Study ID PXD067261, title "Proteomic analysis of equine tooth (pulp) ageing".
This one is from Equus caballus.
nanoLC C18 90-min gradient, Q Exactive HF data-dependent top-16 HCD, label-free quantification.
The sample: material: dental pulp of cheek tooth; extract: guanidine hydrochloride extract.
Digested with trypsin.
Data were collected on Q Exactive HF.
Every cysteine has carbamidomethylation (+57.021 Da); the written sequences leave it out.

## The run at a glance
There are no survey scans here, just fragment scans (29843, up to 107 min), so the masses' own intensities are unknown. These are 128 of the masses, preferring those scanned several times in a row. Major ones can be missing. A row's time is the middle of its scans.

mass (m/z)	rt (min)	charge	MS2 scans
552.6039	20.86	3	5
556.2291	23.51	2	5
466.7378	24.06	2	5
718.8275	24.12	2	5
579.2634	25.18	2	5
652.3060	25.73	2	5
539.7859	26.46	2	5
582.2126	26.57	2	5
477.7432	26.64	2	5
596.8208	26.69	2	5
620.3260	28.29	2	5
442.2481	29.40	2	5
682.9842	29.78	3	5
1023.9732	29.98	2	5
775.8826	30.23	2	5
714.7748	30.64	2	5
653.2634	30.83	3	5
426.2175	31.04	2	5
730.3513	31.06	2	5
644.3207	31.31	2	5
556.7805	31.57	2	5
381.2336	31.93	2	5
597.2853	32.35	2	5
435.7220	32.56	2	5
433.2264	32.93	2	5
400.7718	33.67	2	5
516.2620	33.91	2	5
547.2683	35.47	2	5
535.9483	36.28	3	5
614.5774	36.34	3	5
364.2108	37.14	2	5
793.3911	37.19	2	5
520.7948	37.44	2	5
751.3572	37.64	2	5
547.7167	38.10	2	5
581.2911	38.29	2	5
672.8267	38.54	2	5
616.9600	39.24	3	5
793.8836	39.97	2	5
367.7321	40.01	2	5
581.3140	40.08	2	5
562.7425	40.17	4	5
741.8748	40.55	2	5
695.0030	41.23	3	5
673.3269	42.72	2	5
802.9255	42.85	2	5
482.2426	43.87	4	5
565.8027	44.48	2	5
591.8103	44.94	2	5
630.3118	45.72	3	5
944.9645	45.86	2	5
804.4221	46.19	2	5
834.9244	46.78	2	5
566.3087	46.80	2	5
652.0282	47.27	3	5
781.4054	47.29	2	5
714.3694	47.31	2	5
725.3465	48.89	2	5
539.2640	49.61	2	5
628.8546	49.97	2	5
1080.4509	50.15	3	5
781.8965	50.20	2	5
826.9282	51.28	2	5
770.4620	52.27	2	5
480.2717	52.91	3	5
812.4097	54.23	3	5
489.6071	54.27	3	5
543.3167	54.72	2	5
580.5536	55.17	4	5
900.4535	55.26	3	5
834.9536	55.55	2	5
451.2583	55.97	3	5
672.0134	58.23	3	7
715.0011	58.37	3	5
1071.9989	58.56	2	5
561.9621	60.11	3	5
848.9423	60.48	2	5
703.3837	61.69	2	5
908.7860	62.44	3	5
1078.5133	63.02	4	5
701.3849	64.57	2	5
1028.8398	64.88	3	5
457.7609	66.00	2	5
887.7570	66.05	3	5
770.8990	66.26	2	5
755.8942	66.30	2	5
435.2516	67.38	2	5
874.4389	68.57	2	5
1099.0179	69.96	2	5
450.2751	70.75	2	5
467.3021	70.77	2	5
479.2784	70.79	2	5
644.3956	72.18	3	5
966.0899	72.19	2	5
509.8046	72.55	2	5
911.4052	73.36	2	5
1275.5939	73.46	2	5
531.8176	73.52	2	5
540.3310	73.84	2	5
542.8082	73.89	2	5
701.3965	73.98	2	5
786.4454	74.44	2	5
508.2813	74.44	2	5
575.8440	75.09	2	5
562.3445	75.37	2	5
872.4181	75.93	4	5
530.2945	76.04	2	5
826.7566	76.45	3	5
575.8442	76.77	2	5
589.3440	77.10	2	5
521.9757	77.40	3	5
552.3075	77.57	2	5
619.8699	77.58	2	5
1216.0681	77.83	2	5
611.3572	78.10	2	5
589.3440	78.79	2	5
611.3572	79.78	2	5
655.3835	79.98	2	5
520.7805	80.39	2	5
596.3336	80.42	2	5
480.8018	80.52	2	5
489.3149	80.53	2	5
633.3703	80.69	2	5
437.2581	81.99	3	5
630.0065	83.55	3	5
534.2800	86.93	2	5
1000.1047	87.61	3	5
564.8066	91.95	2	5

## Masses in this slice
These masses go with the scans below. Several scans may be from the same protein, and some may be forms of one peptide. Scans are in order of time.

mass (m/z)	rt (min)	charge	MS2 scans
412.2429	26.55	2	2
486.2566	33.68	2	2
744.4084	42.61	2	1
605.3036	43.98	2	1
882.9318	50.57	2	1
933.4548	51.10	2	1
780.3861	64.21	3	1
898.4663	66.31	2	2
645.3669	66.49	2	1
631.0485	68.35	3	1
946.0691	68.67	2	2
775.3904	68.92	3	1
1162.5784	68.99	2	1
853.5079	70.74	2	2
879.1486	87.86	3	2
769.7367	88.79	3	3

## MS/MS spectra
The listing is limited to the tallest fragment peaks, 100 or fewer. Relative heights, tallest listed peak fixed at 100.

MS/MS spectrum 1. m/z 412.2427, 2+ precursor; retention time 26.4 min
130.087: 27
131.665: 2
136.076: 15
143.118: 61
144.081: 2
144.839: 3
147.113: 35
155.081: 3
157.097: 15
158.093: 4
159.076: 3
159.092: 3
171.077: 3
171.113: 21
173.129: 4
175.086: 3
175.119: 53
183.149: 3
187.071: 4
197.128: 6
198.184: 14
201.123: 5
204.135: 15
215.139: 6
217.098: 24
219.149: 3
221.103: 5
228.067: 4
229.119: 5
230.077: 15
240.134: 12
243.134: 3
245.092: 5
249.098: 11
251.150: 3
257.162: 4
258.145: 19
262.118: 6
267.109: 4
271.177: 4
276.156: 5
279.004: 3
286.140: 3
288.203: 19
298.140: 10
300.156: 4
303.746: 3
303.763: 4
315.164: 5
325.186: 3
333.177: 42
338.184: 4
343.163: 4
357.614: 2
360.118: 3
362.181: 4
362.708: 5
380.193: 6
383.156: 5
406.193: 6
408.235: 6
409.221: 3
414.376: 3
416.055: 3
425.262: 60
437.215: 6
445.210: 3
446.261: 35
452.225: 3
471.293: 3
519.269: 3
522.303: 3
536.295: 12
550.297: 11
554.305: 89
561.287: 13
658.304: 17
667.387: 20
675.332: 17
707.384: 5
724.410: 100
Peptide candidates: {"VGIEHLR": "99%"}
Protein: Collagen alpha-3(VI) chain (COL6A3, A0A5F5PTP6)
Annotation:
157.097 → b2
158.093 → y1-NH3
175.119 → y1
271.177 → y2-NH3
288.203 → y2
300.156 → GIE internal
325.186 → b6^2+
362.181 → IEH-H2O internal
362.708 → y6^2+
380.193 → IEH internal
408.235 → y3-NH3
425.262 → y3
437.215 → GIEH internal
536.295 → y4-H2O
554.305 → y4
667.387 → y5
707.384 → y6-NH3
724.410 → y6
Looks chimeric with: FNDLGEK, charge 2, m/z 411.70; its peaks: y1 147.113, b2 262.118, y2 276.156, y3 333.177, y4 446.261, y5 561.287, y6 675.332

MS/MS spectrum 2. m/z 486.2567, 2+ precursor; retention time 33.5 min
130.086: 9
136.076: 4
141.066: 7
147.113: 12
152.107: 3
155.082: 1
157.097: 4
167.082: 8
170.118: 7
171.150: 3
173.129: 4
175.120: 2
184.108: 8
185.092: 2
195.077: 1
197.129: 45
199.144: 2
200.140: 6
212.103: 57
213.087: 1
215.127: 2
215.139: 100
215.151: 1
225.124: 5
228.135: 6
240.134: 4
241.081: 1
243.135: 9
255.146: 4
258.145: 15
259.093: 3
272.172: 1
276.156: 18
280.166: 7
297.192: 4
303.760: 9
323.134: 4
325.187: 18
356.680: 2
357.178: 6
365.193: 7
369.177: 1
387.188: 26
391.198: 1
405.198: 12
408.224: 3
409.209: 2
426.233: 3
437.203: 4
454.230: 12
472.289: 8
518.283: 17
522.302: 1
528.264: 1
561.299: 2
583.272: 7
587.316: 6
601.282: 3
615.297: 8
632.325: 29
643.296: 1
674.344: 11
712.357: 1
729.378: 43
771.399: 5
Peptide candidates: {"ELPNIEEK": "99%"}
Protein: Collagen alpha-3(VI) chain (COL6A3, A0A5F5PTP6)
Annotation:
130.086 → y1-NH3
147.113 → y1
184.108 → PN-CO internal
200.140 → NI-CO internal
212.103 → PN internal
215.139 → a2
225.124 → b2-H2O
228.135 → NI internal
241.081 → EE-H2O internal
243.135 → b2
258.145 → y2-H2O
259.093 → EE internal
276.156 → y2
325.187 → LPN internal
356.680 → y6-NH3^2+
357.178 → NIE internal
365.193 → y6^2+
387.188 → y3-H2O
405.198 → y3
426.233 → a4
437.203 → b4-NH3
454.230 → b4
518.283 → y4
583.272 → PNIEE internal
615.297 → y5-NH3
632.325 → y5
712.357 → y6-NH3
729.378 → y6

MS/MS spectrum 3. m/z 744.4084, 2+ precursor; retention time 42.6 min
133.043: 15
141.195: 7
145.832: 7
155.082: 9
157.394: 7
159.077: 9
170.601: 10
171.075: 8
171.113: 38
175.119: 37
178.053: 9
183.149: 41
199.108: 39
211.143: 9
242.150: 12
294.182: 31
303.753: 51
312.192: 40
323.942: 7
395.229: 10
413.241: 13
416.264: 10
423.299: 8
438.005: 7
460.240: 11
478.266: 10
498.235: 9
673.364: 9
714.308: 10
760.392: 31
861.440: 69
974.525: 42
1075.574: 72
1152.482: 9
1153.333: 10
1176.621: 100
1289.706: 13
Peptide candidates: {"TPITTLTSEQIQR": "99%"}
Protein: Collagen alpha-3(VI) chain (COL6A3, A0A5F5PTP6)
Annotation:
171.113 → a2
175.119 → y1
183.149 → PI-CO internal
199.108 → b2
211.143 → PI internal
242.150 → QI internal
294.182 → b3-H2O
312.192 → b3
395.229 → b4-H2O
413.241 → b4
416.264 → y3
673.364 → y5
760.392 → y6
861.440 → y7
974.525 → y8
1075.574 → y9
1176.621 → y10
1289.706 → y11

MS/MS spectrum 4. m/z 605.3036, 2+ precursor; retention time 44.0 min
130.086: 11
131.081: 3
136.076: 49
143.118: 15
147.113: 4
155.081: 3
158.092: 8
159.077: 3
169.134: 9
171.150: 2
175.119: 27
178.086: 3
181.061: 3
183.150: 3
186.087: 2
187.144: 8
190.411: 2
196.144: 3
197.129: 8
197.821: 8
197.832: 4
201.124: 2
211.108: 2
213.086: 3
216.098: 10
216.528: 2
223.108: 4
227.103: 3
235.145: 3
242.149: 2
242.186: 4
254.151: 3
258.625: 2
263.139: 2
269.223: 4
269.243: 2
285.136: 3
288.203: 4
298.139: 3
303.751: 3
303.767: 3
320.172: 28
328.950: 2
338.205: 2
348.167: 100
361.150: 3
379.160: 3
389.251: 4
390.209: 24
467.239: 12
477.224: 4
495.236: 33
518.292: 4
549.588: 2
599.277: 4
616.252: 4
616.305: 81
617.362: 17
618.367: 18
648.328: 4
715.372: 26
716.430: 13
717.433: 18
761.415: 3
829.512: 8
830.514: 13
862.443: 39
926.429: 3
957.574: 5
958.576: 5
Peptide candidates: {"LN[Ammonia-loss]HFVPEAGSR": "70%", "anything else": "30%"}
Protein: Collagen alpha-3(VI) chain (COL6A3, A0A5F5PTP6), if the peptide is right
Annotation:
158.092 → y1-NH3
169.134 → VP-CO internal
175.119 → y1
197.129 → VP internal
211.108 → b2
216.098 → AGS internal
227.103 → PE internal
285.136 → HF internal
298.139 → PEA internal
320.172 → a3
348.167 → b3
390.209 → y4
467.239 → a4
477.224 → b4-H2O
495.236 → b4
599.277 → y6-NH3
616.305 → y6
715.372 → y7
862.443 → y8

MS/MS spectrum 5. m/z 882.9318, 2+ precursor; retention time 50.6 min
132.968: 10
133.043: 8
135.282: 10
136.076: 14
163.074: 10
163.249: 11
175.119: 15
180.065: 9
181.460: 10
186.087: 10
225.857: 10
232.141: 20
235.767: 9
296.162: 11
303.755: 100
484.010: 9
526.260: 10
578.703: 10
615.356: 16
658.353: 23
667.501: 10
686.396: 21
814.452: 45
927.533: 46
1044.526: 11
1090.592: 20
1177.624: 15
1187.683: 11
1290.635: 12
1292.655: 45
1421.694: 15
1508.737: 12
Peptide candidates: {"AGQSEDSYLQAANALAR": "99%"}
Protein: Collagen alpha-3(VI) chain (COL6A3, A0A5F5PTP6)
Annotation:
136.076 → immonium Y
175.119 → y1
186.087 → GQ internal
615.356 → y6
686.396 → y7
814.452 → y8
927.533 → y9
1090.592 → y10
1177.624 → y11
1292.655 → y12
1421.694 → y13
1508.737 → y14

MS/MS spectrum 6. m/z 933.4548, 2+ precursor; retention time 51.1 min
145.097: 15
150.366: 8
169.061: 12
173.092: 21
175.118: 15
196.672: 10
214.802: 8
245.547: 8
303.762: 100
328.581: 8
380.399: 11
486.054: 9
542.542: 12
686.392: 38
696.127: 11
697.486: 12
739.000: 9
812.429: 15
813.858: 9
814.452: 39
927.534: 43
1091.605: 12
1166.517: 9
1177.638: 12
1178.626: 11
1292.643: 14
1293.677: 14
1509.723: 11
Relative to scan 5, the neutral mass is about 101.05 Da heavier. The peaks in common include that scan's y1, y7, y8, y9, y11 and y12.
Peptide candidates: {"TAGQSEDSYLQAANALAR": "90%"}
Protein: Collagen alpha-3(VI) chain (COL6A3, A0A5F5PTP6)
Annotation:
145.097 → a2
173.092 → b2
175.118 → y1
686.392 → y7
814.452 → y8
927.534 → y9
1177.638 → y11
1292.643 → y12

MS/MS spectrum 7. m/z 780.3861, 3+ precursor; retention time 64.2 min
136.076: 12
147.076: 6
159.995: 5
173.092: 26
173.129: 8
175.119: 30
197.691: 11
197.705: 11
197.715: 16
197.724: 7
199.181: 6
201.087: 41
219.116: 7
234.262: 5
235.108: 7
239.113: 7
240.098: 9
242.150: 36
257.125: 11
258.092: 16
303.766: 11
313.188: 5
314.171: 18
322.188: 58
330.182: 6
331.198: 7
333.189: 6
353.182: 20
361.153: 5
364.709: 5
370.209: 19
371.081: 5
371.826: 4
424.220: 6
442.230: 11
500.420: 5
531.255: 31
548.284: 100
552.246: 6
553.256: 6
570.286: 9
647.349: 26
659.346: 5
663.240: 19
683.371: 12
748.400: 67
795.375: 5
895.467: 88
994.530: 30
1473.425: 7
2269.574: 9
Peptide candidates: {"AELQQIATNDNM[Oxidation]VFTVPEFR": "99%"}
Protein: Collagen alpha-3(VI) chain (COL6A3, A0A5F5PTP6)
Annotation:
173.092 → a2
175.119 → y1
201.087 → b2
242.150 → LQ internal
257.125 → QQ internal
313.188 → QIA internal
314.171 → b3
322.188 → y2
361.153 → NM[Oxidation]V internal
370.209 → LQQ internal
424.220 → b4-H2O
442.230 → b4
531.255 → y4-NH3
548.284 → y4
553.256 → b5-NH3
570.286 → b5
647.349 → y5
683.371 → b6
748.400 → y6
895.467 → y7
994.530 → y8

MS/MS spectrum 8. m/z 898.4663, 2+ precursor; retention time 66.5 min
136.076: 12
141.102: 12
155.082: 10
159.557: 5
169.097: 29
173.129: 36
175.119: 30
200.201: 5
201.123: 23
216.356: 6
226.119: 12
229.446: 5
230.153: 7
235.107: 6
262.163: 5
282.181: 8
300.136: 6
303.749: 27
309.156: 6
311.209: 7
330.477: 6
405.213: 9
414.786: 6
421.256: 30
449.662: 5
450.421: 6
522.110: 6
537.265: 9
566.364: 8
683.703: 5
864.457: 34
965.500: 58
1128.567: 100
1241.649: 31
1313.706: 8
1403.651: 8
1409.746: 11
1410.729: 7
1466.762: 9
Peptide candidates: {"SLEGPALYTGSALDFVR": "99%"}
Protein: Collagen alpha-3(VI) chain (COL6A3, A0A5F5PTP6)
Annotation:
136.076 → immonium Y
141.102 → PA-CO internal
155.082 → GP internal
169.097 → PA internal
173.129 → a2
175.119 → y1
201.123 → b2
226.119 → GPA internal
282.181 → PAL internal
421.256 → y3
537.265 → b6-H2O
864.457 → y8
965.500 → y9
1128.567 → y10
1241.649 → y11
1409.746 → y13
1466.762 → y14

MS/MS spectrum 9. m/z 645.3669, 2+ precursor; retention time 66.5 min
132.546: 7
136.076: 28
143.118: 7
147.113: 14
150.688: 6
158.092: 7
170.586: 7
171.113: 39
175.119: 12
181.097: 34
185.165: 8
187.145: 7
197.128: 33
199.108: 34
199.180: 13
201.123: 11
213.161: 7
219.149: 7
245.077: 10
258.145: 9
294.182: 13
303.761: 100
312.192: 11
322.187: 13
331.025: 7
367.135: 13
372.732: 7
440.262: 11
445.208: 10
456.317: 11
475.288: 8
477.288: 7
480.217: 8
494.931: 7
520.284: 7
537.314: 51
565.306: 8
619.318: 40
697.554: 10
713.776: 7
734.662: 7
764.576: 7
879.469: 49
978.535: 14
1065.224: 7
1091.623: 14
Peptide candidates: {"PTLVFIPAEFR": "99%"}
Protein: Collagen alpha-3(VI) chain (COL6A3, A0A5F5PTP6)
Annotation:
158.092 → y1-NH3
171.113 → a2
175.119 → y1
181.097 → b2-H2O
185.165 → LV-CO internal
199.108 → b2
213.161 → LV internal
294.182 → b3-H2O
312.192 → b3
322.187 → y2
445.208 → PAEF internal
537.314 → y9-H2O^2+
619.318 → y5
879.469 → y7
978.535 → y8
1091.623 → y9

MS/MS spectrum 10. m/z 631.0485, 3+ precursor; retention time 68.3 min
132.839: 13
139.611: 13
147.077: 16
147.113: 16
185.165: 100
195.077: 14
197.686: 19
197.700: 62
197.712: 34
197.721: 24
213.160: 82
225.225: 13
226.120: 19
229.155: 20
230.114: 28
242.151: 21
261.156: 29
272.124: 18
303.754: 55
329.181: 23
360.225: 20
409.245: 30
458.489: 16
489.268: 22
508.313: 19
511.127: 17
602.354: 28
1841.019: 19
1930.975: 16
Peptide candidates: {"IVLQPPTIVTQVIEVNK": "90%"}
Protein: Collagen alpha-3(VI) chain (COL6A3, A0A5F5PTP6)
Annotation:
147.113 → y1
185.165 → a2
213.160 → b2
261.156 → y2
329.181 → VTQ internal
360.225 → y3
409.245 → PPTI internal
489.268 → y4
508.313 → PPTIV internal
602.354 → y5

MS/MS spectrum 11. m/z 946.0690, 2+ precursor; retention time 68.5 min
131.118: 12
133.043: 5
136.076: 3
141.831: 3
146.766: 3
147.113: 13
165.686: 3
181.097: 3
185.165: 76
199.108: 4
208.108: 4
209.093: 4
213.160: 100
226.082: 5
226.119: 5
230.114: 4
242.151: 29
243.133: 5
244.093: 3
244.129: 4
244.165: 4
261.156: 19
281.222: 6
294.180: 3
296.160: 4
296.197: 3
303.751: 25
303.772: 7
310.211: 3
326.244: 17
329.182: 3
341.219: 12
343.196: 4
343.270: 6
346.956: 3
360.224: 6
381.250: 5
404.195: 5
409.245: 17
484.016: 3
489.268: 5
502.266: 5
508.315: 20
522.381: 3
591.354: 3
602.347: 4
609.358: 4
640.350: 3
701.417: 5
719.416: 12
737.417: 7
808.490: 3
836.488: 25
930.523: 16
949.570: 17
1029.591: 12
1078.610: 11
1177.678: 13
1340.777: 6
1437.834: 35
Same neutral mass as scan 10, in a different charge state and at about the same time. The peaks in common include scan 10's b2, y1, y2, y3, y4 and y5.
Peptide candidates: {"IVLQPPTIVTQVIEVNK": "99%"}
Protein: Collagen alpha-3(VI) chain (COL6A3, A0A5F5PTP6)
Annotation:
147.113 → y1
181.097 → PT-H2O internal
185.165 → a2
199.108 → PT internal
213.160 → b2
226.119 → QP internal
230.114 → TQ internal
242.151 → LQ internal
243.133 → IE internal
244.129 → y2-NH3
261.156 → y2
296.160 → PPT internal
326.244 → b3
329.182 → VTQ internal
341.219 → VLQ internal
343.196 → y3-NH3
360.224 → y3
409.245 → PPTI internal
489.268 → y4
508.315 → PPTIV internal
602.347 → y5
609.358 → PPTIVT internal
701.417 → y6
719.416 → y13^2+
930.523 → y8
1029.591 → y9
1340.777 → y12
1437.834 → y13

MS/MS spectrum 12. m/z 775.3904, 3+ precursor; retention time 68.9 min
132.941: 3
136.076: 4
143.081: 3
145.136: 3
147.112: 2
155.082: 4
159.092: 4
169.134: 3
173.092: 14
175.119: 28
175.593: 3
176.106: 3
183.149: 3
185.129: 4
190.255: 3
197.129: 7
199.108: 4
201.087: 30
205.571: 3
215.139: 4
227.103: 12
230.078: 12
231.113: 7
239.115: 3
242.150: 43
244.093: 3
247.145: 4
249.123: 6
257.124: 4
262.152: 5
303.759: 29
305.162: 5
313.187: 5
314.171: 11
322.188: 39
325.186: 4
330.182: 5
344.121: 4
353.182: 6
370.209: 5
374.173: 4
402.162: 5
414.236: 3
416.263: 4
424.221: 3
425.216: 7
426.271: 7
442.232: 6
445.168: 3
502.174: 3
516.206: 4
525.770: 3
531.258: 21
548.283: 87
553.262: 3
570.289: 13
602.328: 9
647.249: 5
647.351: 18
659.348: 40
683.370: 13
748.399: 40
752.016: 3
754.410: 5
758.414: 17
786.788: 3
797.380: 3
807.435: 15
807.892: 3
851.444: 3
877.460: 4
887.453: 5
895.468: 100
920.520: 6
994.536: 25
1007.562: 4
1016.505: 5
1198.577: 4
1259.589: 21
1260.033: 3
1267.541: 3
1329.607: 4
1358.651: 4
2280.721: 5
Peptide candidates: {"AELQQIATNDNMVFTVPEFR at M+1": "99%"}
Protein: Collagen alpha-3(VI) chain (COL6A3, A0A5F5PTP6)
Annotation:
169.134 → VP-CO internal
173.092 → a2
175.119 → y1
185.129 → IA internal
197.129 → VP internal
199.108 → PE-CO internal
201.087 → b2
227.103 → PE internal
230.078 → ND internal
231.113 → FT-H2O internal
242.150 → LQ internal
247.145 → VF internal
249.123 → FT internal
257.124 → QQ internal
305.162 → y2-NH3
313.187 → QIA internal
314.171 → b3
322.188 → y2
344.121 → NDN internal
370.209 → LQQ internal
374.173 → PEF internal
402.162 → ATND internal
414.236 → a4
424.221 → b4-H2O
442.232 → b4
445.168 → TNDN internal
531.258 → y4-NH3
548.283 → y4
553.262 → b5-NH3
570.289 → b5
647.351 → y5
683.370 → b6
748.399 → y6
754.410 → b7
877.460 → y7-H2O
895.468 → y7
994.536 → y8
1198.577 → b11
1329.607 → b12

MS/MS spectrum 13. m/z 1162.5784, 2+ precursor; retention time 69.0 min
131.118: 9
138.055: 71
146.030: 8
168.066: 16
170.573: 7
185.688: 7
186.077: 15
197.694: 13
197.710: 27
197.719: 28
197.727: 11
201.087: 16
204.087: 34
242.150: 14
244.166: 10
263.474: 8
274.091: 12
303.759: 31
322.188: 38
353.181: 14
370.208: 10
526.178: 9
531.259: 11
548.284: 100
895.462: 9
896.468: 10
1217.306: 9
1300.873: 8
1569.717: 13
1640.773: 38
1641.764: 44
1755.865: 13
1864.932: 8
Peptide candidates: {"AELQQIATNDNMVFTVPEFR at M+1": "90%"}
Protein: Collagen alpha-3(VI) chain (COL6A3, A0A5F5PTP6)
Annotation:
201.087 → b2
322.188 → y2
370.208 → LQQ internal
531.259 → y4-NH3
548.284 → y4
895.462 → y7
896.468 → y7 iso1
1569.717 → y13
1640.773 → y14
1641.764 → y14 iso1

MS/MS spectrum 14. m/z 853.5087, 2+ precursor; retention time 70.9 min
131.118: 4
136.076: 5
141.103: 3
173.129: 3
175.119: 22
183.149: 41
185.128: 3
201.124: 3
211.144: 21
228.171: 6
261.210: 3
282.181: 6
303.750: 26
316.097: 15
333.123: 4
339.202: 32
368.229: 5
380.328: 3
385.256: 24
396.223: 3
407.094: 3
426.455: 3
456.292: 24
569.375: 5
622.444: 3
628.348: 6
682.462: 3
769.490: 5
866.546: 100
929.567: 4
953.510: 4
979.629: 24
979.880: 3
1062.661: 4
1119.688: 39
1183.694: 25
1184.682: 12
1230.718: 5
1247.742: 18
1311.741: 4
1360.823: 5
Peptide candidates: {"IAPLQGM[Oxidation]LPSLLAPLR": "99%"}
Protein: Collagen alpha-3(VI) chain (COL6A3, A0A5F5PTP6)
Annotation:
173.129 → SL-CO internal
175.119 → y1
183.149 → PL-CO internal
185.128 → b2
201.124 → SL internal
211.144 → PL internal
282.181 → b3
333.123 → QGM[Oxidation] internal
339.202 → PLQ internal
368.229 → y3-NH3
385.256 → y3
396.223 → PLQG internal
456.292 → y4
569.375 → y5
682.462 → y6
769.490 → y7
866.546 → y8
979.629 → y9
1062.661 → y10-CH4SO
1119.688 → y11-CH4SO
1183.694 → y11
1247.742 → y12-CH4SO
1311.741 → y12
1360.823 → y13-CH4SO

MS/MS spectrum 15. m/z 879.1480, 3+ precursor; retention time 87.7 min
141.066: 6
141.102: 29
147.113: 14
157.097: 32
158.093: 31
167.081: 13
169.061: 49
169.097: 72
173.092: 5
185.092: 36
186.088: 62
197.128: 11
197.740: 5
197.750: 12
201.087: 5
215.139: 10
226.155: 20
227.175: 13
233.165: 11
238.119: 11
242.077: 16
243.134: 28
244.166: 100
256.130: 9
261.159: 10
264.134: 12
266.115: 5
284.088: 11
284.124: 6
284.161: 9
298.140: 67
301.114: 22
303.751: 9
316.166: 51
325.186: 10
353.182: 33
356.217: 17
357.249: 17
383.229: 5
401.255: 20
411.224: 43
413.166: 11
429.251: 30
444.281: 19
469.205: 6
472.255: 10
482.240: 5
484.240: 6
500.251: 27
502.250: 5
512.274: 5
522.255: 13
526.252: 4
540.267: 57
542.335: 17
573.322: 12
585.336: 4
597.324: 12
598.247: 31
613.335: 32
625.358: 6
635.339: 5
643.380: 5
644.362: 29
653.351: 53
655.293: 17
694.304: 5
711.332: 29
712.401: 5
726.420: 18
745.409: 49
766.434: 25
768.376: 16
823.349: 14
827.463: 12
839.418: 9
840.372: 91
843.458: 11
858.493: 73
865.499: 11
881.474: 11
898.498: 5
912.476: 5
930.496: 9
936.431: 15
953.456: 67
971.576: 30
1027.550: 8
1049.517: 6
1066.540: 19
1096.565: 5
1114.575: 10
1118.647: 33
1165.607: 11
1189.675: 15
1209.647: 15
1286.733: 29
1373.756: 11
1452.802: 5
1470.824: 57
Peptide candidates: {"NADPAELELIVPSPAFILTAESLPK": "99%"}
Protein: Collagen alpha-3(VI) chain (COL6A3, A0A5F5PTP6)
Annotation:
141.102 → PA-CO internal
147.113 → y1
157.097 → PS-CO internal
158.093 → a2
167.081 → PS-H2O internal
169.061 → b2-NH3
169.097 → PA internal
173.092 → TA internal
185.092 → PS internal
186.088 → b2
197.128 → VP internal
201.087 → AE internal
215.139 → LT internal
226.155 → y2-H2O
227.175 → LI internal
233.165 → FI-CO internal
238.119 → SPA-H2O internal
243.134 → EL internal
244.166 → y2
256.130 → SPA internal
261.159 → FI internal
284.088 → b3-NH3
284.124 → ADP internal
284.161 → VPS internal
298.140 → PAE internal
301.114 → b3
316.166 → PAF internal
353.182 → PSPA internal
356.217 → LEL internal
357.249 → y3
411.224 → PAEL internal
413.166 → DPAE internal
429.251 → PAFI internal
444.281 → y4
469.205 → b5
500.251 → PSPAF internal
540.267 → PAELE internal
542.335 → PAFIL internal
573.322 → y5
598.247 → b6
613.335 → PSPAFI internal
643.380 → PAFILT internal
644.362 → y6
653.351 → PAELEL internal
694.304 → b7-NH3
711.332 → b7
745.409 → y7
823.349 → b8-NH3
840.372 → b8
858.493 → y8
936.431 → b9-NH3
953.456 → b9
971.576 → y9
1049.517 → b10-NH3
1066.540 → b10
1118.647 → y10
1165.607 → b11
1189.675 → y11
1286.733 → y12
1373.756 → y13
1452.802 → y14-H2O
1470.824 → y14

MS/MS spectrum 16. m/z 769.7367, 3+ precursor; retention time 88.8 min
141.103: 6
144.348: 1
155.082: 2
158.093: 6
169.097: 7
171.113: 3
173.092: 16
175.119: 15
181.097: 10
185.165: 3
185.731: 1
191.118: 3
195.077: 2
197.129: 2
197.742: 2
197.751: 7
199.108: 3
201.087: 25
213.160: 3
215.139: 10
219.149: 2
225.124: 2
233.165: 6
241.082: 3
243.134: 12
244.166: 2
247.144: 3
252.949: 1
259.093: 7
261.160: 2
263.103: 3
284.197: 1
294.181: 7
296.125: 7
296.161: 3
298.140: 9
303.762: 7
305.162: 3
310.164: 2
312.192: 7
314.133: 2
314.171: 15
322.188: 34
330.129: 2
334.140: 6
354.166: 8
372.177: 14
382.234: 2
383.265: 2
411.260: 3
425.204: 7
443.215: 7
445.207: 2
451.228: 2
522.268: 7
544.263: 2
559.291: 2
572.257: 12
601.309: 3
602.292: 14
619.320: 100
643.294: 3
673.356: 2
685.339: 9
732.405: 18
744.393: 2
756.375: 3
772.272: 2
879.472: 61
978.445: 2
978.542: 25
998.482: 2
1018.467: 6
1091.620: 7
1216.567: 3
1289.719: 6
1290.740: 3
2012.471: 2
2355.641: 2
Against scan 9, the neutral mass is about 1017.47 Da heavier. Shared peaks include that scan's y1, y2, y5, y7, y8 and y9. Shifted by that mass: scan 9's b2 to 1216.567 (b11 here).
Peptide candidates: {"AELEEIAFDPTLVFIPAEFR": "99%"}
Protein: Collagen alpha-3(VI) chain (COL6A3, A0A5F5PTP6)
Annotation:
141.103 → PA-CO internal
158.093 → y1-NH3
169.097 → PA internal
171.113 → PT-CO internal
173.092 → a2
175.119 → y1
181.097 → PT-H2O internal
185.165 → LV-CO internal
197.129 → TL-H2O internal
199.108 → PT internal
201.087 → b2
213.160 → LV internal
215.139 → TL internal
219.149 → VF-CO internal
225.124 → EL-H2O internal
233.165 → FI-CO internal
241.082 → EE-H2O internal
243.134 → EL internal
247.144 → VF internal
259.093 → EE internal
261.160 → FI internal
263.103 → FD internal
294.181 → PTL-H2O internal
296.125 → DPT-H2O internal
296.161 → b3-H2O
298.140 → PAE internal
305.162 → y2-NH3
310.164 → y5^2+
312.192 → PTL internal
314.133 → DPT internal
314.171 → b3
322.188 → y2
334.140 → AFD internal
354.166 → ELE-H2O internal
372.177 → ELE internal
411.260 → PTLV internal
425.204 → b4-H2O
443.215 → b4
445.207 → PAEF internal
451.228 → y3
522.268 → y4
544.263 → a5
572.257 → b5
601.309 → y5-H2O
602.292 → y5-NH3
619.320 → y5
685.339 → b6
732.405 → y6
756.375 → b7
879.472 → y7
978.542 → y8
1018.467 → b9
1091.620 → y9
1216.567 → b11
1289.719 → y11

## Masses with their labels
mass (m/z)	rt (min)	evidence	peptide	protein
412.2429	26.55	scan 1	VGIEHLR	COL6A3
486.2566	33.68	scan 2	ELPNIEEK	COL6A3
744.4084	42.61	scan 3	TPITTLTSEQIQR	COL6A3
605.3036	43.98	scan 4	LN[Ammonia-loss]HFVPEAGSR (uncertain)	COL6A3, if the peptide is right
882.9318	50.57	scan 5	AGQSEDSYLQAANALAR	COL6A3
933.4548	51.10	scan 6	TAGQSEDSYLQAANALAR	COL6A3
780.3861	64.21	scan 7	AELQQIATNDNM[Oxidation]VFTVPEFR	COL6A3
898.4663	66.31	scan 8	SLEGPALYTGSALDFVR	COL6A3
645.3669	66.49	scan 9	PTLVFIPAEFR	COL6A3
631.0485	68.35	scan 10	IVLQPPTIVTQVIEVNK	COL6A3
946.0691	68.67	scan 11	IVLQPPTIVTQVIEVNK	COL6A3
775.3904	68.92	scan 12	AELQQIATNDNMVFTVPEFR at M+1	COL6A3
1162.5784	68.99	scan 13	AELQQIATNDNMVFTVPEFR at M+1	COL6A3
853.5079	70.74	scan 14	IAPLQGM[Oxidation]LPSLLAPLR	COL6A3
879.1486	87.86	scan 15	NADPAELELIVPSPAFILTAESLPK	COL6A3
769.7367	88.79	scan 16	AELEEIAFDPTLVFIPAEFR	COL6A3

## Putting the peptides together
- Scans 1, 2, 3, 5, 6, 7, 8, 9, 10, 11, 12, 13, 14, 15 and 16: 12 peptides of Collagen alpha-3(VI) chain (COL6A3, A0A5F5PTP6). These scans cover residues 493-512, 533-549, 623-639, 696-731, 857-874, 1083-1107, 1512-1524, 1707-1714 and 1827-1833 of its 3273 residues. Scan 4 may belong here too.